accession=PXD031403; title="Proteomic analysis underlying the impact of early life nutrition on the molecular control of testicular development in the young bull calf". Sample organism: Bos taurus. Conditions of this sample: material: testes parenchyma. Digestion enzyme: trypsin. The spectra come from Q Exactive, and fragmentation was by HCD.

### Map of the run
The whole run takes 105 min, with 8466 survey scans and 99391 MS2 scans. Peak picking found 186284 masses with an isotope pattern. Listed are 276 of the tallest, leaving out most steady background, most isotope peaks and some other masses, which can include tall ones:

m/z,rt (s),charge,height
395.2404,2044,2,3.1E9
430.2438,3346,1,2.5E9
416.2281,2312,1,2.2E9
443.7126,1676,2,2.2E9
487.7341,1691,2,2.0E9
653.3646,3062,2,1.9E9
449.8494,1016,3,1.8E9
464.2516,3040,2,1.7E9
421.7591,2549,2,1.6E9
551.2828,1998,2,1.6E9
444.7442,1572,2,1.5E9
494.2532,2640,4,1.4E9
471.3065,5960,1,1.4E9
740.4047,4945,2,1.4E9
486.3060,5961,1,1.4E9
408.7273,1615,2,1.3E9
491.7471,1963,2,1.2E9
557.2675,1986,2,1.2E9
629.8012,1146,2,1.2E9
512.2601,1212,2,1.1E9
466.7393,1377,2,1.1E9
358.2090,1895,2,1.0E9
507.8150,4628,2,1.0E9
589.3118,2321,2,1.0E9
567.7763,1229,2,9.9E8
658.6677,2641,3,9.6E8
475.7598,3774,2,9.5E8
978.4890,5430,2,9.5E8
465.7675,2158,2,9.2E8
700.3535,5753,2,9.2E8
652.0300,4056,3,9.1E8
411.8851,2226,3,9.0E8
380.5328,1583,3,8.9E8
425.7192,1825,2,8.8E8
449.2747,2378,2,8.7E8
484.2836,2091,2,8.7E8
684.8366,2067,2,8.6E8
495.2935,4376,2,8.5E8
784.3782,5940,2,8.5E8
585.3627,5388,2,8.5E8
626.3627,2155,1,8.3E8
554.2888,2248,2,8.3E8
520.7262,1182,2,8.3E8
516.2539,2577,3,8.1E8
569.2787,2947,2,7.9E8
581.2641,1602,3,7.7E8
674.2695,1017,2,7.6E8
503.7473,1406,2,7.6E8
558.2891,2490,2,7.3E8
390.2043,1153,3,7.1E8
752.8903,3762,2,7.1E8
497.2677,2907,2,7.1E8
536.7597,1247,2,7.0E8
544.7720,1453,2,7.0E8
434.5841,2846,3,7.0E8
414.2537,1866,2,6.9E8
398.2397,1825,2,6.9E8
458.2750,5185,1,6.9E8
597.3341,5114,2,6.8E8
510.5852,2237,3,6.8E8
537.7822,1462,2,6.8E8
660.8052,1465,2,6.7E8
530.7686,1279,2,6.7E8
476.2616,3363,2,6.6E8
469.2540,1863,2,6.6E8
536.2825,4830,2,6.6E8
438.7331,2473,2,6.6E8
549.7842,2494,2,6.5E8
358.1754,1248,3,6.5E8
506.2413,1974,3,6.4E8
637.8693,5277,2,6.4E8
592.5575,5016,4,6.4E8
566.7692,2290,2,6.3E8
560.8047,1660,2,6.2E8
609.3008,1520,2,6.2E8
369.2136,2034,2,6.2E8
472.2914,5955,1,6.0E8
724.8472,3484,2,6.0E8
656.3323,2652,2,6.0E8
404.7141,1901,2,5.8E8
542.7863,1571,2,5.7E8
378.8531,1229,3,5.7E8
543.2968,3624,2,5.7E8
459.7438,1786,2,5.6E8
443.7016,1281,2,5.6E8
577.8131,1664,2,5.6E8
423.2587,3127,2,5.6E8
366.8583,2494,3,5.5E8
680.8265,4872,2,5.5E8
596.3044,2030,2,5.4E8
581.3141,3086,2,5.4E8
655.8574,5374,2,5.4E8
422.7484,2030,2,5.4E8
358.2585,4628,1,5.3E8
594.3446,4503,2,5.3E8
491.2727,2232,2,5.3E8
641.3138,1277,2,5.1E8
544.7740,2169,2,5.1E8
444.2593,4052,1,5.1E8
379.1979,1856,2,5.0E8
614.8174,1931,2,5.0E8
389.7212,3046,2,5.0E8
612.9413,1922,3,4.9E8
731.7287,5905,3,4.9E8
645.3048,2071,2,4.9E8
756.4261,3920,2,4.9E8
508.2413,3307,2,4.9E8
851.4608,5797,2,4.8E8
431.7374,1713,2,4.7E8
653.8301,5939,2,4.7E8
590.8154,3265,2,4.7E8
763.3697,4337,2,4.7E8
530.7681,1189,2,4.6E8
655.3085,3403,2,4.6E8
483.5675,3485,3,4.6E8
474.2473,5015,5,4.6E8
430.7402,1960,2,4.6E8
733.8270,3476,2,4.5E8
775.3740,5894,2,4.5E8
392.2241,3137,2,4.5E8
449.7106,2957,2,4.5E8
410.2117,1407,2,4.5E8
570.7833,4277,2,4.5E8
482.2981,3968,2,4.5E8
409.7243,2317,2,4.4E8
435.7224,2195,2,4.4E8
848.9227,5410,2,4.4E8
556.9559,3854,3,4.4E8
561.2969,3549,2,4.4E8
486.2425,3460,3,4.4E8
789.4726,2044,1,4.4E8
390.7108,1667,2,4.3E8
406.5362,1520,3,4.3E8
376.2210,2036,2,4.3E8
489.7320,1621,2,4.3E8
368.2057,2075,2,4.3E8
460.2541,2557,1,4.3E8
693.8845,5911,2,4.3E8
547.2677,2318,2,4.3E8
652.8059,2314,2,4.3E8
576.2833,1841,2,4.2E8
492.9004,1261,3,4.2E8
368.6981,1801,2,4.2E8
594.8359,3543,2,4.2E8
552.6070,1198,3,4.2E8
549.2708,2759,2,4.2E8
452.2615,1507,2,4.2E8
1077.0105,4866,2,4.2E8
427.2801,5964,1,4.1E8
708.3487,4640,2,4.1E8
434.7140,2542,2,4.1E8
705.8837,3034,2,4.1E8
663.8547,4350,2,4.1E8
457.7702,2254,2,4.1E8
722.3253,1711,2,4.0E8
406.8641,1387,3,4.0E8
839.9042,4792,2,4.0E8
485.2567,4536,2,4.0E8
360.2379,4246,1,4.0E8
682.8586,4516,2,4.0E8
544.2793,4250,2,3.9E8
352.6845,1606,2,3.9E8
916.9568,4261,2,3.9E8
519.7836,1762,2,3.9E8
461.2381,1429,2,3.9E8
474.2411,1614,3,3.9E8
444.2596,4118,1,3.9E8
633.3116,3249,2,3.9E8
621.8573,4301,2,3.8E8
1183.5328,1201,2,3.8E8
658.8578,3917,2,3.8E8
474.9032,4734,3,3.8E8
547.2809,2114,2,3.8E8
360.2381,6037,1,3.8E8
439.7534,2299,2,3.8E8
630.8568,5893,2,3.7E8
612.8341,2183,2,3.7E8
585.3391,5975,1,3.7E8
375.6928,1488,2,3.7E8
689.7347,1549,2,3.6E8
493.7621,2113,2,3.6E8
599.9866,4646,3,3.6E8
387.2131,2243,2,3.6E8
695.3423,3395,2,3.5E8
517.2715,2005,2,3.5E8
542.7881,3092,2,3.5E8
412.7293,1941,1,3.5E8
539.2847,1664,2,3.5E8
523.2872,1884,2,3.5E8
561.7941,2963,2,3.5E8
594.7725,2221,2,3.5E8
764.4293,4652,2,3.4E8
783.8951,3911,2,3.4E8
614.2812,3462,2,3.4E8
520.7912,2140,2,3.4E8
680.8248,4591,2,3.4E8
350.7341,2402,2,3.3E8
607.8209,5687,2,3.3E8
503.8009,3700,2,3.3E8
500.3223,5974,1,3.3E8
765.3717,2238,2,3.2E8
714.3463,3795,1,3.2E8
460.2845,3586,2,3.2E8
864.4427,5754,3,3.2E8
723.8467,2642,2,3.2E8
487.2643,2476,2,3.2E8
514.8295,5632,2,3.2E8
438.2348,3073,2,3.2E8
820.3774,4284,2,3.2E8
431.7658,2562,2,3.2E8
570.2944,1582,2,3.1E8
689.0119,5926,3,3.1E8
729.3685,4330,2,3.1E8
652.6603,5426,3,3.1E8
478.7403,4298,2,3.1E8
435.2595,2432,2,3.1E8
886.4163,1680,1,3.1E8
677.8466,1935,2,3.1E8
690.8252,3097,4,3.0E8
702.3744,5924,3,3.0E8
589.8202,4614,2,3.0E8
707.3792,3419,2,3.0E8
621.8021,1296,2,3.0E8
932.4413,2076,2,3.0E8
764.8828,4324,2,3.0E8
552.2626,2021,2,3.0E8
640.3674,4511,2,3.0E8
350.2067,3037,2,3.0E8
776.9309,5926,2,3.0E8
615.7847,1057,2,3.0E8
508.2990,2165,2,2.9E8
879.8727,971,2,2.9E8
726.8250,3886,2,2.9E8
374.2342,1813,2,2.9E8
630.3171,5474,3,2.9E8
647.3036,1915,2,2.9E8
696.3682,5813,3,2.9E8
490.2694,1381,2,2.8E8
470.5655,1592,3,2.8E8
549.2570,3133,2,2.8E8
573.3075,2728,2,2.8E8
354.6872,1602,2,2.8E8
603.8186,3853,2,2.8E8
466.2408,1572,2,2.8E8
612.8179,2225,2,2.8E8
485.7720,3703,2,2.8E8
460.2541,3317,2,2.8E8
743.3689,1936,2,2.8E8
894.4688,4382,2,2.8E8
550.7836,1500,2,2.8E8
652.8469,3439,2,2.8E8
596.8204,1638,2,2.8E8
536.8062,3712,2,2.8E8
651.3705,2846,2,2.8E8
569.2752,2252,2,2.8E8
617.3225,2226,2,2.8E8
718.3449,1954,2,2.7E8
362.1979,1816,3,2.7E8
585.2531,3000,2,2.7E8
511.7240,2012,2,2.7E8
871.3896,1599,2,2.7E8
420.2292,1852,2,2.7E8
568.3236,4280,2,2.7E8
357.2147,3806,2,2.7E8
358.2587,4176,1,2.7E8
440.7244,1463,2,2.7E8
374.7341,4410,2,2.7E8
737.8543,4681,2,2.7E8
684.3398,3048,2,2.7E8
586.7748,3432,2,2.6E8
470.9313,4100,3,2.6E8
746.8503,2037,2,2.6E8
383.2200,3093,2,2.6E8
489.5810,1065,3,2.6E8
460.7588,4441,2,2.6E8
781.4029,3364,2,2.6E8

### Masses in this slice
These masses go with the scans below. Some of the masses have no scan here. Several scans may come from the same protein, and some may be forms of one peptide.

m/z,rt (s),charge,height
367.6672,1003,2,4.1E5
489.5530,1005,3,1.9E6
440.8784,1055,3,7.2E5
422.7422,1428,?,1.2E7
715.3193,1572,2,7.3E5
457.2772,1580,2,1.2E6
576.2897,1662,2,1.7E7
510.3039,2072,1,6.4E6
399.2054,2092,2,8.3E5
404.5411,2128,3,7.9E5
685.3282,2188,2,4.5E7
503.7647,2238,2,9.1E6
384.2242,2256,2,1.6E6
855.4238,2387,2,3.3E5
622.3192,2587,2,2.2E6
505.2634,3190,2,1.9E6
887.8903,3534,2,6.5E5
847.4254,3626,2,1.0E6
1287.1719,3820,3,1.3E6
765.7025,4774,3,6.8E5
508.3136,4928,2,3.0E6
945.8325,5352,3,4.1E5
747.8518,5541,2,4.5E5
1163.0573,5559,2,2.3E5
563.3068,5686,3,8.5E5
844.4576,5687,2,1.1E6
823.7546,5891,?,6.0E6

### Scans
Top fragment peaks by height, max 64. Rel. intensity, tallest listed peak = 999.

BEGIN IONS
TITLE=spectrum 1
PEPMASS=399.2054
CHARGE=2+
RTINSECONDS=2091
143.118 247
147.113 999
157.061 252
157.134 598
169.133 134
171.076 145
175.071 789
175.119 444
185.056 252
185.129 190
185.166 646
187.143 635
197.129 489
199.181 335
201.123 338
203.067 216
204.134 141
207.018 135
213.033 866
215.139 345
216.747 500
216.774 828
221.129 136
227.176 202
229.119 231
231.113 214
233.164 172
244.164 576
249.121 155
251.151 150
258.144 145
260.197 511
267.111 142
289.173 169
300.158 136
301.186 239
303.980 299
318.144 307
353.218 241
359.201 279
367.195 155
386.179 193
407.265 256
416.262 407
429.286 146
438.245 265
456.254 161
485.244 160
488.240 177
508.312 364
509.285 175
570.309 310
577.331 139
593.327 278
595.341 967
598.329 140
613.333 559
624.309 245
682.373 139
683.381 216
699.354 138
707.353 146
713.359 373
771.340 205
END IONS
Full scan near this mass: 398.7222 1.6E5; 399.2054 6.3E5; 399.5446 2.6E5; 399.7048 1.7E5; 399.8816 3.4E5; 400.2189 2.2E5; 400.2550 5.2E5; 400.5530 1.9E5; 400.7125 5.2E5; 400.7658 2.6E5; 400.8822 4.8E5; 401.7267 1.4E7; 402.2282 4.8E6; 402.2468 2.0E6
Identified fragments: 147.113 -> y1 | 260.197 -> y2 | 407.265 -> y3 | 508.312 -> y4 | 595.341 -> y5 | 682.373 -> y6 | 203.067 -> b2 | 577.331 -> y5-H2O | 289.173 -> y5-H2O^2 | 185.056 -> b2-H2O | 175.071 -> a2
Shortlist:
  DSSTFLK - 99%

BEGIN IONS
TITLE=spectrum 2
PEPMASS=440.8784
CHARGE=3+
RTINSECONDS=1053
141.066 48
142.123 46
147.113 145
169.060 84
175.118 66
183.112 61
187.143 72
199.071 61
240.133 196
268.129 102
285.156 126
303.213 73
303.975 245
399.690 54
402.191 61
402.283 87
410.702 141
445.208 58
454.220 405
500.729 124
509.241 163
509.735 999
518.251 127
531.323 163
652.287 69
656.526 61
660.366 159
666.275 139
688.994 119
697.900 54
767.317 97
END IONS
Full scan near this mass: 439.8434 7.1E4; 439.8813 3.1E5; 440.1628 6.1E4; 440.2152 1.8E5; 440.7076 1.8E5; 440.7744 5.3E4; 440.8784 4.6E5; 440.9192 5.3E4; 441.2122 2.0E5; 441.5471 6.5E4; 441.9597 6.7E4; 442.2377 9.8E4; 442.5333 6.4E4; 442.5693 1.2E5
Identified fragments: 147.113 -> y1 | 303.213 -> y2 | 402.283 -> y3 | 531.323 -> y4 | 660.366 -> y5 | 410.702 -> y6^2 | 454.220 -> y7^2 | 518.251 -> y8^2 | 402.191 -> y6-NH3^2 | 445.208 -> y7-H2O^2 | 509.241 -> y8-H2O^2 | 509.735 -> y8-NH3^2 | 169.060 -> b2-H2O | 268.129 -> b3-H2O | 285.156 -> int. GVQ
Shortlist:
  EGVQSC(cam)EEVRK - 99%

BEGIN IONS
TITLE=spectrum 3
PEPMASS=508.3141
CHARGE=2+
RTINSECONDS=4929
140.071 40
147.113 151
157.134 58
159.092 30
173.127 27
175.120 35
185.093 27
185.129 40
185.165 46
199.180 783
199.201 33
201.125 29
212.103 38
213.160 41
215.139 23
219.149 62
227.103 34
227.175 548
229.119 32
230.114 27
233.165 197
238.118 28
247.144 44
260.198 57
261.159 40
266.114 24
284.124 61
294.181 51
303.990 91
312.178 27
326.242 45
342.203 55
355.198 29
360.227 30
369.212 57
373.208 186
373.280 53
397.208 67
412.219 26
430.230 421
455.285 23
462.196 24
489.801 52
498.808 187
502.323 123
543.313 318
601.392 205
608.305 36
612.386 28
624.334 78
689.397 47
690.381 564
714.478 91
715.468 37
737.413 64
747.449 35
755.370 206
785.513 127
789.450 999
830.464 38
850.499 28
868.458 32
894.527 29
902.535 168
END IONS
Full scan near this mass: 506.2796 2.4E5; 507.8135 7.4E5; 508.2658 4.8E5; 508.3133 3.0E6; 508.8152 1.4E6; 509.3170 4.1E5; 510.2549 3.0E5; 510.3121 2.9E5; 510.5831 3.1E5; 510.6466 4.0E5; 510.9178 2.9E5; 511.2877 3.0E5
Identified fragments: 147.113 -> y1 | 373.208 -> y3 | 430.230 -> y4 | 543.313 -> y5 | 690.381 -> y6 | 789.450 -> y7 | 902.535 -> y8 | 227.175 -> b2 | 326.242 -> b3 | 355.198 -> y3-H2O | 412.219 -> y4-H2O | 199.180 -> a2 | 185.165 -> int. LV-CO | 213.160 -> int. LV | 219.149 -> int. VF-CO | 227.103 -> int. PE | 233.165 -> int. FL-CO | 247.144 -> int. VF | 261.159 -> int. FL | 266.114 -> int. GPE-H2O | 284.124 -> int. GPE | 360.227 -> int. LVF | 397.208 -> int. LGPE
Shortlist:
  LLVFLGPEK - 99%
Likely co-fragmented peptide: QTALVELLK (2+), giving 230.114 -> b2 | 260.198 -> y2 | 373.280 -> y3 | 502.323 -> y4 | 601.392 -> y5 | 714.478 -> y6 | 785.513 -> y7

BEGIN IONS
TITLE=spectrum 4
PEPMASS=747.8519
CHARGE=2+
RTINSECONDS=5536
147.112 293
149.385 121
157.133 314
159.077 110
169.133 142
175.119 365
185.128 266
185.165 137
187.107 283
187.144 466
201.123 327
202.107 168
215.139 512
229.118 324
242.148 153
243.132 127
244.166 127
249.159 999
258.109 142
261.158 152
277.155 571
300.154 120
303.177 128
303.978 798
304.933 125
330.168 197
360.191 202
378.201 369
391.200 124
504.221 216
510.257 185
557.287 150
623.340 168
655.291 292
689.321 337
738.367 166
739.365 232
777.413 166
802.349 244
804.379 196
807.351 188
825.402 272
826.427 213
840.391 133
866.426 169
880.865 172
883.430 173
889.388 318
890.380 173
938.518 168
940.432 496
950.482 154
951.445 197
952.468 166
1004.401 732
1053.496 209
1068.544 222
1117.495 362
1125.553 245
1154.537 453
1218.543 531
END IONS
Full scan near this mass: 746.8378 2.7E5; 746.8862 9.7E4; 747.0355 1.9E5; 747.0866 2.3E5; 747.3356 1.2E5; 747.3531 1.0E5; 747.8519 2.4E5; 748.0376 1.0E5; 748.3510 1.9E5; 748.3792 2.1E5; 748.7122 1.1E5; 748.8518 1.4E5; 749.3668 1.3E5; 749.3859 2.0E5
Identified fragments: 175.119 -> y1 | 655.291 -> y5 | 802.349 -> y6 | 889.388 -> y7 | 1004.401 -> y8 | 1117.495 -> y9 | 1218.543 -> y10 | 277.155 -> b2 | 378.201 -> b3 | 1053.496 -> y9-CH4SO | 360.191 -> b3-H2O | 249.159 -> a2 | 330.168 -> int. TLD
Shortlist:
  YLTLDSFDAM(ox)FR - 99%

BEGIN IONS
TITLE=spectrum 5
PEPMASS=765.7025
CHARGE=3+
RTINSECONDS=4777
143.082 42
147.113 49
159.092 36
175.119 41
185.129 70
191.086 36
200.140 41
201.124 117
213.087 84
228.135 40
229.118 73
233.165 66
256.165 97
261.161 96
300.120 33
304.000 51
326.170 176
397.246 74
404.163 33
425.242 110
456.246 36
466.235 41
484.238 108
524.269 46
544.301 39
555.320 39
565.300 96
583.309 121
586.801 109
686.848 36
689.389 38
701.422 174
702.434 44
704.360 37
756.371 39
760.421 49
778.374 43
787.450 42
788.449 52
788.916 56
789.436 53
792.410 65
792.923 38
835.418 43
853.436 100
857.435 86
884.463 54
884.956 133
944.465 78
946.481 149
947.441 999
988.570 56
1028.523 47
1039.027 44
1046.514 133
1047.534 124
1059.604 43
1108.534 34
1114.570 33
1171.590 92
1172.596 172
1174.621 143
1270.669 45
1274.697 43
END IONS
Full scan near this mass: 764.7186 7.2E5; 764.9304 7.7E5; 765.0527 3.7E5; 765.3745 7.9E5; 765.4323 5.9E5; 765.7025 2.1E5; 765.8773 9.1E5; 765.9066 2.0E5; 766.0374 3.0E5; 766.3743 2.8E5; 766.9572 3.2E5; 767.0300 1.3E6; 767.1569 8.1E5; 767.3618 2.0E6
Identified fragments: 147.113 -> y1 | 788.916 -> y14^2 | 853.436 -> y15^2 | 946.481 -> y16^2 | 1039.027 -> y18^2 | 404.163 -> b4 | 191.086 -> a2 | 159.092 -> imm(W)
Shortlist:
  SMNAWETQTDTLRDTGDLLK - 90%

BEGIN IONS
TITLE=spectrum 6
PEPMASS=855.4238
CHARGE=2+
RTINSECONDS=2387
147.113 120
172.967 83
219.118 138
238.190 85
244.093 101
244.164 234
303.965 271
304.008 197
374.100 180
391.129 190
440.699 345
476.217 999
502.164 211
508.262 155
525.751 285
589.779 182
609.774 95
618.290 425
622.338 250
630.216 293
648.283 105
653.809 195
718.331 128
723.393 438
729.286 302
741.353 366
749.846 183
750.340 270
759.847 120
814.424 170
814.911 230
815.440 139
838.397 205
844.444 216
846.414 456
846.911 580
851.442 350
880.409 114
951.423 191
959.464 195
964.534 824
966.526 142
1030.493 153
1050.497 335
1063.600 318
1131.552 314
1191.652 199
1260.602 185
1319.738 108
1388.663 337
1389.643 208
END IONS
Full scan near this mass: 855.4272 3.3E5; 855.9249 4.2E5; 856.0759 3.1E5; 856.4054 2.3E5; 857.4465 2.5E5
Identified fragments: 147.113 -> y1 | 622.338 -> y6 | 723.393 -> y7 | 851.442 -> y8 | 964.534 -> y9 | 1063.600 -> y10 | 1191.652 -> y11 | 1319.738 -> y12 | 244.093 -> b2 | 391.129 -> b3 | 374.100 -> b3-NH3 | 502.164 -> b4-NH3 | 630.216 -> b5-NH3 | 729.286 -> b6-NH3 | 846.414 -> precursor-H2O^2 | 846.911 -> precursor-NH3^2
Shortlist:
  QDM(ox)QQVLQTSSSTLK - 99%

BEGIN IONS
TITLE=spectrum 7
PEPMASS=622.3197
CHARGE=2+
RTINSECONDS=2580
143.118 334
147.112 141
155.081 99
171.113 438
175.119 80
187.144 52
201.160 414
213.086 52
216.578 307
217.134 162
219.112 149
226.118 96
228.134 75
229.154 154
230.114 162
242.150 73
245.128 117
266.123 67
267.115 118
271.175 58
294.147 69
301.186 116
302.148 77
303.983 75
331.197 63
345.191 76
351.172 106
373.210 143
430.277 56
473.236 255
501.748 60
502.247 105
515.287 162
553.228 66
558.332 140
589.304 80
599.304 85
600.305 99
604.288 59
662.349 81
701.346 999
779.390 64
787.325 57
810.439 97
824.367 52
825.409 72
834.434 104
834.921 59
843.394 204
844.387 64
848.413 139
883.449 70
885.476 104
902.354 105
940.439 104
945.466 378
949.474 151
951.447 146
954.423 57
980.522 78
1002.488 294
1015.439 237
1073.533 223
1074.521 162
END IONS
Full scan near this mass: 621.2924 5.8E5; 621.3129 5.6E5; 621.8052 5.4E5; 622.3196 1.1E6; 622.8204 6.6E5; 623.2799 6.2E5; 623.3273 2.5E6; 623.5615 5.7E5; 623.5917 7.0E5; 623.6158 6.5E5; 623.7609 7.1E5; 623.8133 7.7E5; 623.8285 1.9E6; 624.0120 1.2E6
Identified fragments: 147.112 -> y1 | 301.186 -> y3 | 604.288 -> y6 | 701.346 -> y7 | 351.172 -> y7^2 | 848.413 -> y8 | 945.466 -> y9 | 473.236 -> y9^2 | 1002.488 -> y10 | 501.748 -> y10^2 | 1073.533 -> y11 | 171.113 -> b2 | 242.150 -> b3 | 143.118 -> a2 | 226.118 -> int. AGP | 302.148 -> int. GPF
Shortlist:
  VAAGPFPSTDGPK - 99%
Likely co-fragmented peptide: GSC(cam)DYFPSPSK (2+), giving 331.197 -> y3 | 662.349 -> y6 | 825.409 -> y7 | 940.439 -> y8

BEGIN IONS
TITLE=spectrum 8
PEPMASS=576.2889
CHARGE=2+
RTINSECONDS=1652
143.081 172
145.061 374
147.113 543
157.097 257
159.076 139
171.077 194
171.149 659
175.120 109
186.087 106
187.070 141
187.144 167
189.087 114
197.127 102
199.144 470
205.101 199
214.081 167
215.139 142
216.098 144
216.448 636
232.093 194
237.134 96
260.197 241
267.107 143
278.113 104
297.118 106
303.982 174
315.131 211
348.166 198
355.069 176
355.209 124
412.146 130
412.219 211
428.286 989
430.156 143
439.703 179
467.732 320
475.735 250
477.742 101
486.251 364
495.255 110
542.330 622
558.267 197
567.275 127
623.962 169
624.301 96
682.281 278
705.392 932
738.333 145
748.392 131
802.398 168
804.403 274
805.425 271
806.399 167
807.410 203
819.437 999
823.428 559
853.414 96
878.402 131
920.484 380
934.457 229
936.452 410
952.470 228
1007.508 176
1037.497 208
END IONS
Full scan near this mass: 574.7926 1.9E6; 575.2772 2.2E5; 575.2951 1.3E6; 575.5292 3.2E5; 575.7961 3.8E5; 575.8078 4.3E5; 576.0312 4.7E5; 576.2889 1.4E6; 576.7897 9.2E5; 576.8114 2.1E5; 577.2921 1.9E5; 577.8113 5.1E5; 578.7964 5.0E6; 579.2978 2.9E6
Identified fragments: no ion series assigned
Shortlist: unidentified

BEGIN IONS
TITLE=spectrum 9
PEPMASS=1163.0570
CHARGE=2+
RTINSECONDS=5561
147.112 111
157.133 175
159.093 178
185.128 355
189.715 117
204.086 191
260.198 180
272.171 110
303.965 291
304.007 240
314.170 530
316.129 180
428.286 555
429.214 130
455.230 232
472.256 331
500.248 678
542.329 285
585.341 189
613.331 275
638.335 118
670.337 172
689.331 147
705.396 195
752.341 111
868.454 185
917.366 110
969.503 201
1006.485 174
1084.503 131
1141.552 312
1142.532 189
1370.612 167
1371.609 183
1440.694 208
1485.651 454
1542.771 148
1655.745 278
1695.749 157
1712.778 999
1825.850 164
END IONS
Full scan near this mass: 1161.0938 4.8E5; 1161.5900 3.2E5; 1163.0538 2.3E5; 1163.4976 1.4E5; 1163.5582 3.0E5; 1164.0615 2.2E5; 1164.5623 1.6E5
Identified fragments: 147.112 -> y1 | 260.198 -> y2 | 428.286 -> y4 | 542.329 -> y5 | 1655.745 -> y15 | 1712.778 -> y16 | 1825.850 -> y17 | 1006.485 -> y18^2 | 185.128 -> b2 | 314.170 -> b3 | 500.248 -> b4 | 613.331 -> b5 | 1695.749 -> y16-NH3 | 157.133 -> a2 | 472.256 -> a4 | 585.341 -> a5 | 316.129 -> int. EW | 429.214 -> int. LEW | 159.093 -> imm(W)
Shortlist:
  ALEWLGGM(ox)C(cam)RSGSTNFNPALK - 90%

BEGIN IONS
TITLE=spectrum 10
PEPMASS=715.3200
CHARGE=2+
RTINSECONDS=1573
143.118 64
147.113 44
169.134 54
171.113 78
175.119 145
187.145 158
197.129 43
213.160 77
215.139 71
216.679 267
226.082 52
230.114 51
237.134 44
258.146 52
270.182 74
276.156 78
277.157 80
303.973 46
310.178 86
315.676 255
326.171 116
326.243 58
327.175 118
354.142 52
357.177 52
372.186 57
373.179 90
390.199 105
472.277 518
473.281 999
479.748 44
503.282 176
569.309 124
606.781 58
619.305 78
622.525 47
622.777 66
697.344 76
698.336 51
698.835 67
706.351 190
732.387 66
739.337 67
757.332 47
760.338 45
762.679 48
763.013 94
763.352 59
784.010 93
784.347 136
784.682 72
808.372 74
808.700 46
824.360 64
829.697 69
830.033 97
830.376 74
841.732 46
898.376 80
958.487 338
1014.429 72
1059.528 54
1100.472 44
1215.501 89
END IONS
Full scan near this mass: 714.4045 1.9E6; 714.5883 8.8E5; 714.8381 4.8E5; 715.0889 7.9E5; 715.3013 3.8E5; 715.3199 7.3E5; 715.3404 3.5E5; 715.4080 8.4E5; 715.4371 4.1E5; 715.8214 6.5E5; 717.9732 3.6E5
Identified fragments: 147.113 -> y1 | 898.376 -> y8 | 1100.472 -> y10 | 1215.501 -> y11 | 215.139 -> b2 | 197.129 -> b2-H2O | 187.145 -> a2
Shortlist:
  TLDTTGC(cam)MSSQTK - 90%
Likely co-fragmented peptide: QNQTPELGEASQK (2+), giving 619.305 -> y6 | 732.387 -> y7 | 958.487 -> y9 | 1059.528 -> y10

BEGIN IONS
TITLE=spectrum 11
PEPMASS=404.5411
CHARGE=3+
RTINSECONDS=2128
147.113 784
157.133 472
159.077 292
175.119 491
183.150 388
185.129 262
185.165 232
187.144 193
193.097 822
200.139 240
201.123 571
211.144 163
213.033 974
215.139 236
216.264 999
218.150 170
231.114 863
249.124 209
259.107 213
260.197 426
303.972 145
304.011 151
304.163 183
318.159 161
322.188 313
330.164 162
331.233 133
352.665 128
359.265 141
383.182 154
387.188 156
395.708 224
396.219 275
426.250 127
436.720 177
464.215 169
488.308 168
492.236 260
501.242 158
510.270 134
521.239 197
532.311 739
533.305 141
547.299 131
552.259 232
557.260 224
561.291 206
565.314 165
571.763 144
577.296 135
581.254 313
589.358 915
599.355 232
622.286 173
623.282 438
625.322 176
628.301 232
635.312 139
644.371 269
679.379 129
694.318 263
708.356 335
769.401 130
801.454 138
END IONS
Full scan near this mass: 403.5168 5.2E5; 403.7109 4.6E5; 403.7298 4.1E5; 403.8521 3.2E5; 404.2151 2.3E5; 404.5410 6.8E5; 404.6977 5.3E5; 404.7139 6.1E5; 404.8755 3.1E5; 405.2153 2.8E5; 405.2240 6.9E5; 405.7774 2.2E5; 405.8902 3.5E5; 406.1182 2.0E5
Identified fragments: 147.113 -> y1 | 464.215 -> y4 | 577.296 -> y5 | 436.720 -> y8^2 | 501.242 -> y9^2 | 211.144 -> b2 | 635.312 -> b6 | 318.159 -> b6^2 | 492.236 -> y9-H2O^2 | 183.150 -> a2
Shortlist:
  PLEGTHLMGEK - 40%
  something unlisted - 60%

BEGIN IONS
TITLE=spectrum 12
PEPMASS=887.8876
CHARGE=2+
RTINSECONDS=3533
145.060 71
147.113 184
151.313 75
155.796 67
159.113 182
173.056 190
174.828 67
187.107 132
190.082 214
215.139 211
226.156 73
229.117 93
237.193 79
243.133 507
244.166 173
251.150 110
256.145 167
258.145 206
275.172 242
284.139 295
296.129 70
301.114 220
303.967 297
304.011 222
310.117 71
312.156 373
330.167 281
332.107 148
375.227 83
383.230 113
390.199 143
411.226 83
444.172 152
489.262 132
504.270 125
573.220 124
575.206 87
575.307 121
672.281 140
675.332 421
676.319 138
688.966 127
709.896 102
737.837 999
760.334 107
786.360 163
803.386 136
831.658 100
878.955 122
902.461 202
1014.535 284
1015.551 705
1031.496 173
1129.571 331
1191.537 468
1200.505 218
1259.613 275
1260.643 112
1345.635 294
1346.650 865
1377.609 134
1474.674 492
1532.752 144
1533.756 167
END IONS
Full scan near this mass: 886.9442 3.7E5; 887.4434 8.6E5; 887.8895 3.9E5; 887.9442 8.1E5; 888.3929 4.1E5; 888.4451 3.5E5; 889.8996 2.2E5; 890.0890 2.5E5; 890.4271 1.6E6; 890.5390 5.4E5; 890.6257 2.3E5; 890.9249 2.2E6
Identified fragments: 147.113 -> y1 | 275.172 -> y2 | 390.199 -> y3 | 489.262 -> y4 | 675.332 -> y6 | 803.386 -> y7 | 902.461 -> y8 | 1031.496 -> y9 | 1191.537 -> y10 | 1377.609 -> y11 | 1474.674 -> y12 | 737.837 -> y12^2 | 173.056 -> b2 | 301.114 -> b3 | 258.145 -> y2-NH3 | 786.360 -> y7-NH3 | 145.060 -> a2 | 444.172 -> int. PWC(cam) | 672.281 -> int. PWC(cam)EV
Shortlist:
  DGQPWC(cam)EVQGEVDQK - 99%
Likely co-fragmented peptide: LESVSEDPTQLAEVEK (2+), giving 243.133 -> b2 | 330.167 -> b3 | 375.227 -> y3 | 504.270 -> y4 | 575.307 -> y5 | 760.334 -> b7 | 1129.571 -> y10

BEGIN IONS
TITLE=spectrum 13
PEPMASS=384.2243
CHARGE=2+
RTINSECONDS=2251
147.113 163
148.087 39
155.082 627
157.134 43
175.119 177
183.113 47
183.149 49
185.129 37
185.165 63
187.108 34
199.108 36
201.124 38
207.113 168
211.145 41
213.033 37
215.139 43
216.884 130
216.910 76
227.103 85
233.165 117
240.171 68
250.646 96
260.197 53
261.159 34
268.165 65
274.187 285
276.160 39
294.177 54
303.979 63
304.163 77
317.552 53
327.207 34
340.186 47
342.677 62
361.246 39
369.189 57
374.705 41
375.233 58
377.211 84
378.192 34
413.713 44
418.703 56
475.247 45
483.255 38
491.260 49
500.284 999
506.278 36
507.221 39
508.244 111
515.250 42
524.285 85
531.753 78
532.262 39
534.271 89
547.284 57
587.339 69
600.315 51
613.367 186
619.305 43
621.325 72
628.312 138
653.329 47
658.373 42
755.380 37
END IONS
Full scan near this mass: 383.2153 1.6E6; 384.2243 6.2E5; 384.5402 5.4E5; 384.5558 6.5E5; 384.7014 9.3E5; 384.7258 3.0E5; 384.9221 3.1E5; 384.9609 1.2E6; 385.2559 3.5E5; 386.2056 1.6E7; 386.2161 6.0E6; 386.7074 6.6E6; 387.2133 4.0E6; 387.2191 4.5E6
Identified fragments: 175.119 -> y1 | 274.187 -> y2 | 500.284 -> y4 | 250.646 -> y4^2 | 613.367 -> y5 | 155.082 -> b2 | 268.165 -> b3 | 483.255 -> y4-NH3 | 240.171 -> a3 | 183.149 -> int. PL-CO | 199.108 -> int. PE-CO | 211.145 -> int. PL | 227.103 -> int. PE | 340.186 -> int. LPE
Shortlist:
  GPLPEVR - 60%
  something unlisted - 40%

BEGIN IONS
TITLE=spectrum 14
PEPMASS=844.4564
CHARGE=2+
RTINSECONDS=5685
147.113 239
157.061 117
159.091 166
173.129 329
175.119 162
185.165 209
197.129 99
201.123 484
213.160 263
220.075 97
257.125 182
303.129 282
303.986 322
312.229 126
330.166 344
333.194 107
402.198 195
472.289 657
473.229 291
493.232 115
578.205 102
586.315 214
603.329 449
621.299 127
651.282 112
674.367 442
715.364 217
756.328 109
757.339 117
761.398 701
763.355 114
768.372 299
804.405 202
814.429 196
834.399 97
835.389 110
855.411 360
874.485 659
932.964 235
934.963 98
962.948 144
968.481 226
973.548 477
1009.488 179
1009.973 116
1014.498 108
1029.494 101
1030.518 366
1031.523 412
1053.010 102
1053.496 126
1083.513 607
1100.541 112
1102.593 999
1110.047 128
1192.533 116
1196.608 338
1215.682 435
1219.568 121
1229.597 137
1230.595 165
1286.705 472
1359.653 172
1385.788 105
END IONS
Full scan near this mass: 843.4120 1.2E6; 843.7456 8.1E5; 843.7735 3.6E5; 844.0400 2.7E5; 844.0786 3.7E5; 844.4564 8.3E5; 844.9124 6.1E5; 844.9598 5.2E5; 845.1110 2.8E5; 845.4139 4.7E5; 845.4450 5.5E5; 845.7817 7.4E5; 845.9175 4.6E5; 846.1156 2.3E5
Identified fragments: 175.119 -> y1 | 472.289 -> y4 | 603.329 -> y5 | 674.367 -> y6 | 761.398 -> y7 | 874.485 -> y8 | 973.548 -> y9 | 1102.593 -> y10 | 1215.682 -> y11 | 1286.705 -> y12 | 1385.788 -> y13 | 303.129 -> b3 | 402.198 -> b4 | 473.229 -> b5 | 586.315 -> b6 | 715.364 -> b7 | 814.429 -> b8 | 157.061 -> b2-H2O | 185.165 -> int. VL-CO | 213.160 -> int. VL
Shortlist:
  SSQVAIEVLSAMPTVR - 99%
Likely co-fragmented peptide: SLEYLDLSFNQMTK (2+), giving 147.113 -> y1 | 201.123 -> b2 | 330.166 -> b3 | 493.232 -> b4 | 621.299 -> y5 | 768.372 -> y6 | 968.481 -> y8 | 1083.513 -> y9 | 1359.653 -> y11

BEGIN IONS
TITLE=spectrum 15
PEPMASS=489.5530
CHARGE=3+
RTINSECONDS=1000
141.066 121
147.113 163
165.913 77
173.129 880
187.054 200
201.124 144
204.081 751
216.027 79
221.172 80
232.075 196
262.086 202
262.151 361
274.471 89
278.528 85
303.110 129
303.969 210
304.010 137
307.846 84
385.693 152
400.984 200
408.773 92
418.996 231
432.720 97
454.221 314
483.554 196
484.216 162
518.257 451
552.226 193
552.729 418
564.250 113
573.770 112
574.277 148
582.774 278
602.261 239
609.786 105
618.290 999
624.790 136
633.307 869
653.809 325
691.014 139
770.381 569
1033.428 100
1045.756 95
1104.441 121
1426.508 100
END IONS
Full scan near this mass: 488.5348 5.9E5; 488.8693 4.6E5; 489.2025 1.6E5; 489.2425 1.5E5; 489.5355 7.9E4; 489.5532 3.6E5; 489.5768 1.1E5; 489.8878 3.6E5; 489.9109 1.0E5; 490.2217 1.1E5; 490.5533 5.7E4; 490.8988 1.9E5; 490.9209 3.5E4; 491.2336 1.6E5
Identified fragments: 262.151 -> y2 | 770.381 -> y6 | 385.693 -> y6^2 | 454.221 -> y7^2 | 518.257 -> y9^2 | 582.774 -> y10^2 | 618.290 -> y11^2 | 653.809 -> y12^2 | 232.075 -> b2 | 303.110 -> b3 | 573.770 -> y10-H2O^2 | 609.786 -> y11-NH3^2 | 204.081 -> a2 | 483.554 -> precursor-H2O^3 | 574.277 -> y10-H2O^2+i
Shortlist:
  C(cam)AAEGAHHELESR - 99%

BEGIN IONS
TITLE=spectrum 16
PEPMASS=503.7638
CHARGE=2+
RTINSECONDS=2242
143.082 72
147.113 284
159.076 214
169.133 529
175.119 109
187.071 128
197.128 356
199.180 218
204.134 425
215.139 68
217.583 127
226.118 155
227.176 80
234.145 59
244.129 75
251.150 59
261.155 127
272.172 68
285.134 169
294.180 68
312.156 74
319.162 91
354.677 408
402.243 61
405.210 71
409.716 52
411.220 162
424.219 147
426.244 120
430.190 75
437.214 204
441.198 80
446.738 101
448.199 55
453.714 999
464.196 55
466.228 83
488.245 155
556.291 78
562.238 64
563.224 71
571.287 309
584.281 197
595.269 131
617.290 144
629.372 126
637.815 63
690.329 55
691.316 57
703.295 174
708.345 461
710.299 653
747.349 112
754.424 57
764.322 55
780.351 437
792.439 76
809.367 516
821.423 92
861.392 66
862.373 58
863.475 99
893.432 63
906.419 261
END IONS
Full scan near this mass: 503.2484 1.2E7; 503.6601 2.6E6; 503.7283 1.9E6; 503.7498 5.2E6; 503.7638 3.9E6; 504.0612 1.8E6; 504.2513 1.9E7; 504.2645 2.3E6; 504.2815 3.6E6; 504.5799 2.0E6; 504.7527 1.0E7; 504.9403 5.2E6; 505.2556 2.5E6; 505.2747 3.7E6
Identified fragments: 175.119 -> y1 | 488.245 -> y4 | 617.290 -> y5 | 780.351 -> y6 | 893.432 -> y7 | 227.176 -> b2 | 199.180 -> a2
Shortlist:
  LLYESPER - 90%
Likely co-fragmented peptide: VPVDEFDGK (2+), giving 147.113 -> y1 | 197.128 -> b2 | 204.134 -> y2 | 319.162 -> y3 | 411.220 -> b4 | 466.228 -> y4 | 595.269 -> y5 | 710.299 -> y6 | 809.367 -> y7 | 906.419 -> y8

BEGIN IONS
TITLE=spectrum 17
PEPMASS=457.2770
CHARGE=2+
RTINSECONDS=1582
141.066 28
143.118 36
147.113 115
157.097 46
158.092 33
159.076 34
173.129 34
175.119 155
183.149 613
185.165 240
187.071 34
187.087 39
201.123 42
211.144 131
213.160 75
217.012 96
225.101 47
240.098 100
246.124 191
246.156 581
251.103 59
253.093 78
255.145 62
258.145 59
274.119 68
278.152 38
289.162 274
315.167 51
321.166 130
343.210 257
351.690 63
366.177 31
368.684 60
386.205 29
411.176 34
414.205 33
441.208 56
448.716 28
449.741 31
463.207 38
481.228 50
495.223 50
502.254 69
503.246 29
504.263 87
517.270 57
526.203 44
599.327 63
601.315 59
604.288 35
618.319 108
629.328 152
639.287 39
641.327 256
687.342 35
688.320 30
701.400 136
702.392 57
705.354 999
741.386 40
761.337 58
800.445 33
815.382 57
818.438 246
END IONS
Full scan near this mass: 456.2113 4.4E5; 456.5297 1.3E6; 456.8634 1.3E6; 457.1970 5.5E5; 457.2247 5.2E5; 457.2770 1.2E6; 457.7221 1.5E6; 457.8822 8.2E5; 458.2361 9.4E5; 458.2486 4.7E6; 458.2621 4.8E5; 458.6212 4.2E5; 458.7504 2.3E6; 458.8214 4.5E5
Identified fragments: 147.113 -> y1 | 701.400 -> y6 | 213.160 -> b2 | 258.145 -> y2-NH3 | 386.205 -> y3-NH3 | 185.165 -> a2
Shortlist:
  LVNAIQQK - 35%
  something unlisted - 65%

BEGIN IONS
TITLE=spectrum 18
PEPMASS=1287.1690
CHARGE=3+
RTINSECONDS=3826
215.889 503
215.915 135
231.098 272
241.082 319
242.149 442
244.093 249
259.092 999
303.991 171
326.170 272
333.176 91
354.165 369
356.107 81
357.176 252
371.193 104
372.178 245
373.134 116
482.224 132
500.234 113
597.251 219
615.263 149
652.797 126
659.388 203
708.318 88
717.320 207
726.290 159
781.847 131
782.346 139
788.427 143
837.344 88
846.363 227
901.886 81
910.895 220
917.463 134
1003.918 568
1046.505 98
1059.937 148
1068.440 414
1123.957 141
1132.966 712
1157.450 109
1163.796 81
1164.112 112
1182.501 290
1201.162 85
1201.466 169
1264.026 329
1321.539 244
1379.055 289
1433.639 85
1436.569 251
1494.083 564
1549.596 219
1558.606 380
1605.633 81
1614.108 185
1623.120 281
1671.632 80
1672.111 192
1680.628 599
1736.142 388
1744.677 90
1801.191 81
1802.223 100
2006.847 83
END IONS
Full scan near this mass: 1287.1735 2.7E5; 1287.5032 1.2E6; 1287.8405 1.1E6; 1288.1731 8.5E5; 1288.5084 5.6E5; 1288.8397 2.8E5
Identified fragments: 333.176 -> y3 | 659.388 -> y6 | 788.427 -> y7 | 917.463 -> y8 | 1046.505 -> y9 | 652.797 -> y11^2 | 1433.639 -> y12 | 717.320 -> y12^2 | 781.847 -> y13^2 | 846.363 -> y14^2 | 910.895 -> y15^2 | 2006.847 -> y17 | 1003.918 -> y17^2 | 1068.440 -> y18^2 | 1132.966 -> y19^2 | 1182.501 -> y20^2 | 1264.026 -> y21^2 | 1321.539 -> y22^2 | 1379.055 -> y23^2 | 1436.569 -> y24^2 | 1494.083 -> y25^2 | 1558.606 -> y26^2 | 1623.120 -> y27^2 | 1680.628 -> y28^2 | 1744.677 -> y29^2 | 1801.191 -> y30^2 | 259.092 -> b2 | 372.178 -> b3 | 500.234 -> b4 | 615.263 -> b5 | 708.318 -> y12-H2O^2 | 901.886 -> y15-H2O^2 | 1059.937 -> y18-NH3^2 | 1123.957 -> y19-H2O^2 | 1549.596 -> y26-H2O^2 | 1614.108 -> y27-H2O^2 | 1671.632 -> y28-H2O^2 | 1672.111 -> y28-NH3^2 | 1736.142 -> y29-NH3^2 | 241.082 -> b2-H2O | 354.165 -> b3-H2O | 482.224 -> b4-H2O | 597.251 -> b5-H2O | 726.290 -> b6-H2O | 231.098 -> a2 | 242.149 -> int. IQ | 244.093 -> int. QD | 357.176 -> int. IQD | 371.193 -> int. EIQ | 373.134 -> int. QDE | 782.346 -> y13^2+i
Shortlist:
  EEIQDEEDDDDYVEEGEEEEEEEEEEGLRGEK - 99%

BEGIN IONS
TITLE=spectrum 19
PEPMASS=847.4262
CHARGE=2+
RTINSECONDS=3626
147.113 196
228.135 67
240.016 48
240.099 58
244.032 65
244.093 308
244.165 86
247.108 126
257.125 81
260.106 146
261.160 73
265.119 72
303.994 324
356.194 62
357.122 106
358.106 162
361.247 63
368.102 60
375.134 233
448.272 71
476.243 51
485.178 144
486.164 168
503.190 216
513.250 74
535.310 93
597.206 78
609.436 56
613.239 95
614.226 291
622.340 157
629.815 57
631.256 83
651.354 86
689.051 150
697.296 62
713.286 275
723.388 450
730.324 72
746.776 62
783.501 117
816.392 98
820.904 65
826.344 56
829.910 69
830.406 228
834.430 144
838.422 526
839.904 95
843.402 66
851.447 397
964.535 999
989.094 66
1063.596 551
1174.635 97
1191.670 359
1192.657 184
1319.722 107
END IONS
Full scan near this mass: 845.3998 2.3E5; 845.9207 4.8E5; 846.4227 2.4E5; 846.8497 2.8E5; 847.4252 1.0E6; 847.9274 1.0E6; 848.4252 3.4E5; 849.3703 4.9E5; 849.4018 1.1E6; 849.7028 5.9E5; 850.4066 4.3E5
Against scan 6, this peptide measures about 16.00 Da lighter. The peaks in common include scan 6's y1, y6, y7, y8, y9, y10, y11 and y12. Moved by the same mass: that scan's b3 to 375.134.
Identified fragments: 147.113 -> y1 | 361.247 -> y3 | 448.272 -> y4 | 535.310 -> y5 | 622.340 -> y6 | 723.388 -> y7 | 851.447 -> y8 | 964.535 -> y9 | 1063.596 -> y10 | 1191.670 -> y11 | 1319.722 -> y12 | 244.093 -> b2 | 375.134 -> b3 | 503.190 -> b4 | 631.256 -> b5 | 730.324 -> b6 | 843.402 -> b7 | 834.430 -> y8-NH3 | 1174.635 -> y11-NH3 | 651.354 -> y12-H2O^2 | 357.122 -> b3-H2O | 358.106 -> b3-NH3 | 485.178 -> b4-H2O | 486.164 -> b4-NH3 | 613.239 -> b5-H2O | 614.226 -> b5-NH3 | 713.286 -> b6-NH3 | 838.422 -> precursor-H2O^2 | 228.135 -> int. QV | 257.125 -> int. QQ | 260.106 -> int. MQ | 356.194 -> int. QQV
Shortlist:
  QDMQQVLQTSSSTLK - 99%

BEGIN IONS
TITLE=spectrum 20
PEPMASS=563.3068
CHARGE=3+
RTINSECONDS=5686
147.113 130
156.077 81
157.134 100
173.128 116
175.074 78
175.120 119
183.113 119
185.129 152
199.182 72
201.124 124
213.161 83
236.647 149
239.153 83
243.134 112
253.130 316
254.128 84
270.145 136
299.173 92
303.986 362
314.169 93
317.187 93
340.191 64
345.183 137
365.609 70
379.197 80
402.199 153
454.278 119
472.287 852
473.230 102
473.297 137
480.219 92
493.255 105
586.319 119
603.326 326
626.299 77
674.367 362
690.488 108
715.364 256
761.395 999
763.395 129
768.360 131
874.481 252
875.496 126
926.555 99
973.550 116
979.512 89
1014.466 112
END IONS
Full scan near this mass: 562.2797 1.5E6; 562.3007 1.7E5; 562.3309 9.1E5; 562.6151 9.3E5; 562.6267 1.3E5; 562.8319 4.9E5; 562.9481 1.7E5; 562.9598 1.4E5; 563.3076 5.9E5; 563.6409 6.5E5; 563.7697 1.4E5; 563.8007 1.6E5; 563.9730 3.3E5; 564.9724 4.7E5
The same neutral mass as scan 14, at another charge and at about the same time. The peaks in common include that scan's b7, y1, y4, y5, y6, y7, y8 and y9.
Identified fragments: 175.120 -> y1 | 472.287 -> y4 | 236.647 -> y4^2 | 603.326 -> y5 | 674.367 -> y6 | 761.395 -> y7 | 874.481 -> y8 | 973.550 -> y9 | 175.074 -> b2 | 402.199 -> b4 | 473.230 -> b5 | 586.319 -> b6 | 715.364 -> b7 | 454.278 -> y4-H2O | 157.134 -> int. AI-CO | 173.128 -> int. LS-CO | 183.113 -> int. LS-H2O | 185.129 -> int. AI | 201.124 -> int. LS | 213.161 -> int. VL | 243.134 -> int. IE | 299.173 -> int. QVA | 314.169 -> int. AIE
Shortlist:
  SSQVAIEVLSAMPTVR - 99%

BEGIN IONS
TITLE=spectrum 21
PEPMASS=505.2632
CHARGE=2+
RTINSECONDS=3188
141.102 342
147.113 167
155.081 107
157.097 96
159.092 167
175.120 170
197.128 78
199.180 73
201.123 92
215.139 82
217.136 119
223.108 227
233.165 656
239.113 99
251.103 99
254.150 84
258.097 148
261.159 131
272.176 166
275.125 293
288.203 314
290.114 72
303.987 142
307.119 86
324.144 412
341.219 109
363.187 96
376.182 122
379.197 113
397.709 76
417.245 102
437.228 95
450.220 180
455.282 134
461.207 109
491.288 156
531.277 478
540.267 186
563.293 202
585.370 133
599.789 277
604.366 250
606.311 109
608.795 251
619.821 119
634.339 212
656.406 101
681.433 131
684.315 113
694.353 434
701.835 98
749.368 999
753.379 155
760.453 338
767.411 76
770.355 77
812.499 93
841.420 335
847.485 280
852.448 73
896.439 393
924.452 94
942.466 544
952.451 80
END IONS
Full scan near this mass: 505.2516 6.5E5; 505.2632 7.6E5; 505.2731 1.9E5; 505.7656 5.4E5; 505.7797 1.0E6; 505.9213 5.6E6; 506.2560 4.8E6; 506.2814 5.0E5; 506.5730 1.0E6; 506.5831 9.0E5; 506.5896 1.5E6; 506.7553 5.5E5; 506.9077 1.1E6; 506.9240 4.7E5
Identified fragments: 147.113 -> y1 | 363.187 -> y3 | 450.220 -> y4 | 563.293 -> y5 | 634.339 -> y6 | 749.368 -> y7 | 896.439 -> y8 | 261.159 -> b2 | 376.182 -> b3 | 233.165 -> a2
Shortlist:
  LFDALSSEK - 99%

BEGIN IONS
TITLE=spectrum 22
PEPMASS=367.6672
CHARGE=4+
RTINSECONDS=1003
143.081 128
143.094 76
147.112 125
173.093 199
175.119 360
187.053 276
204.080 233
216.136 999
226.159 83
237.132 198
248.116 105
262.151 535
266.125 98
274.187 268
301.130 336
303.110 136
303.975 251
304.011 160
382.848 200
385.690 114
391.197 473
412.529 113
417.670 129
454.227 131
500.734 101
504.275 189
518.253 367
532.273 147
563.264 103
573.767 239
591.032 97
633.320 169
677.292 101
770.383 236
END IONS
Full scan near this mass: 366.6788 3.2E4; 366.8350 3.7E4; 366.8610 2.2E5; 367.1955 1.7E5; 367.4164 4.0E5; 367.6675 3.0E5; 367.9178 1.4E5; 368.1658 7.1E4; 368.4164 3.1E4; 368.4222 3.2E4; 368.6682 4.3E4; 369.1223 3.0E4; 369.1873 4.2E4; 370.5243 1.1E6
Identified fragments: 175.119 -> y1 | 262.151 -> y2 | 391.197 -> y3 | 504.275 -> y4 | 633.320 -> y5 | 770.383 -> y6 | 385.690 -> y6^2 | 454.227 -> y7^2 | 518.253 -> y9^2 | 412.529 -> y11^3 | 303.110 -> b3 | 417.670 -> b8^2 | 573.767 -> y10-H2O^2 | 204.080 -> a2 | 143.081 -> int. AA | 266.125 -> int. GAH
Shortlist:
  C(cam)AAEGAHHELESR via the M+1 peak - 99%

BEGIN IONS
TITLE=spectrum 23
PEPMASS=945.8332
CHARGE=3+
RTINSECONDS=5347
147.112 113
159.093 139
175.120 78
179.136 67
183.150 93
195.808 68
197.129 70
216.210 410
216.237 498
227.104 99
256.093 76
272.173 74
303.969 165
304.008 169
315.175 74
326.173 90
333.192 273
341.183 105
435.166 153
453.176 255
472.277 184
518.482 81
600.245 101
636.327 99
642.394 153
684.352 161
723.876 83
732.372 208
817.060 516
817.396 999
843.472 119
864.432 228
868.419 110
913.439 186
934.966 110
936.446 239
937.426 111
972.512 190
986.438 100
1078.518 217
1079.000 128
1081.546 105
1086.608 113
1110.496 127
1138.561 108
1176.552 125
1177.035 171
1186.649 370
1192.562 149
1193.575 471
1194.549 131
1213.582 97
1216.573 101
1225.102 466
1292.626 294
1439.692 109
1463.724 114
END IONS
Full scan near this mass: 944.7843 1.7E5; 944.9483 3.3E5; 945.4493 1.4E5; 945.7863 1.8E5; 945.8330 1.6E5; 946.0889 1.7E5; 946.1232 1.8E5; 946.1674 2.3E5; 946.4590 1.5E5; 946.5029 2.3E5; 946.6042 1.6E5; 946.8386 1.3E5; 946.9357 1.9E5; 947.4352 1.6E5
Identified fragments: 147.112 -> y1 | 333.192 -> y2 | 642.394 -> y5 | 843.472 -> y7 | 972.512 -> y8 | 1186.649 -> y10 | 684.352 -> b6 | 1081.546 -> b10 | 1138.561 -> b11 | 1463.724 -> b14 | 732.372 -> b14^2 | 159.093 -> imm(W)
Shortlist:
  KPELSEPVSNGPVESVTLENSPLVWK - 90%

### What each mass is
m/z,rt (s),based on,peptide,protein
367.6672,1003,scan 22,C(cam)AAEGAHHELESR via the M+1 peak,STRN4
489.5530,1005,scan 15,C(cam)AAEGAHHELESR,STRN4
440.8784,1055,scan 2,EGVQSC(cam)EEVRK,GPC5
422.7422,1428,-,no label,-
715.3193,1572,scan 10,TLDTTGC(cam)MSSQTK,CPT1A
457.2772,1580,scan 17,LVNAIQQK (only a guess),"APAF1, if the peptide is right"
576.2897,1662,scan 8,no label,-
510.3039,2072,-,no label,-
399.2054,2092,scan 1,DSSTFLK,METTL14
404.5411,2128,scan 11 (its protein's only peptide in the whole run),PLEGTHLMGEK (only a guess),"SLC40A1, if the peptide is right (rests on one peptide)"
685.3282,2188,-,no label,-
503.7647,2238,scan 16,LLYESPER,TAP1
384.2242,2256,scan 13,GPLPEVR (uncertain),"SH3PXD2B, if the peptide is right"
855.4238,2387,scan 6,QDM(ox)QQVLQTSSSTLK,GPC5
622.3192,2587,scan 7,VAAGPFPSTDGPK,SH3PXD2B
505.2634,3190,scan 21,LFDALSSEK,MEAK7
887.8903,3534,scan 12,DGQPWC(cam)EVQGEVDQK,MHCLA1
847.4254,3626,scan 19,QDMQQVLQTSSSTLK,GPC5
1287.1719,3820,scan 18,EEIQDEEDDDDYVEEGEEEEEEEEEEGLRGEK,ANP32E
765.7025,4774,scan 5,SMNAWETQTDTLRDTGDLLK,MHCLA1
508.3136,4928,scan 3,LLVFLGPEK,TAP1
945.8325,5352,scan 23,KPELSEPVSNGPVESVTLENSPLVWK,STRN4
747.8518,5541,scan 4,YLTLDSFDAM(ox)FR,CYFIP1
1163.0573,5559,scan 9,ALEWLGGM(ox)C(cam)RSGSTNFNPALK,Ig heavy chain variable region (A0A6B9SBK8)
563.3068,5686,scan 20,SSQVAIEVLSAMPTVR,TAP1
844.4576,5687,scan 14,SSQVAIEVLSAMPTVR,TAP1
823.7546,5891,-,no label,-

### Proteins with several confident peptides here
- Scans 2, 6 and 19: 2 peptides of Glypican 5 (GPC5, A0AAA9TLA8). These scans cover residues 25-35 and 83-97 of its 613 residues.
- Scans 3, 14, 16 and 20: 3 peptides of Antigen peptide transporter 1 (TAP1, A6QPZ6). These scans cover residues 176-184, 363-378 and 684-691 of its 750 residues.
- Scans 5 and 12: 2 peptides of LOC100126815 protein (MHCLA1, Q8MHH5). These scans cover residues 41-55 and 79-98 of its 275 residues.
- Scans 15, 22 and 23: 2 peptides of Striatin-4 (STRN4, A0A3Q1NM68). These scans cover residues 148-173 and 338-350 of its 883 residues.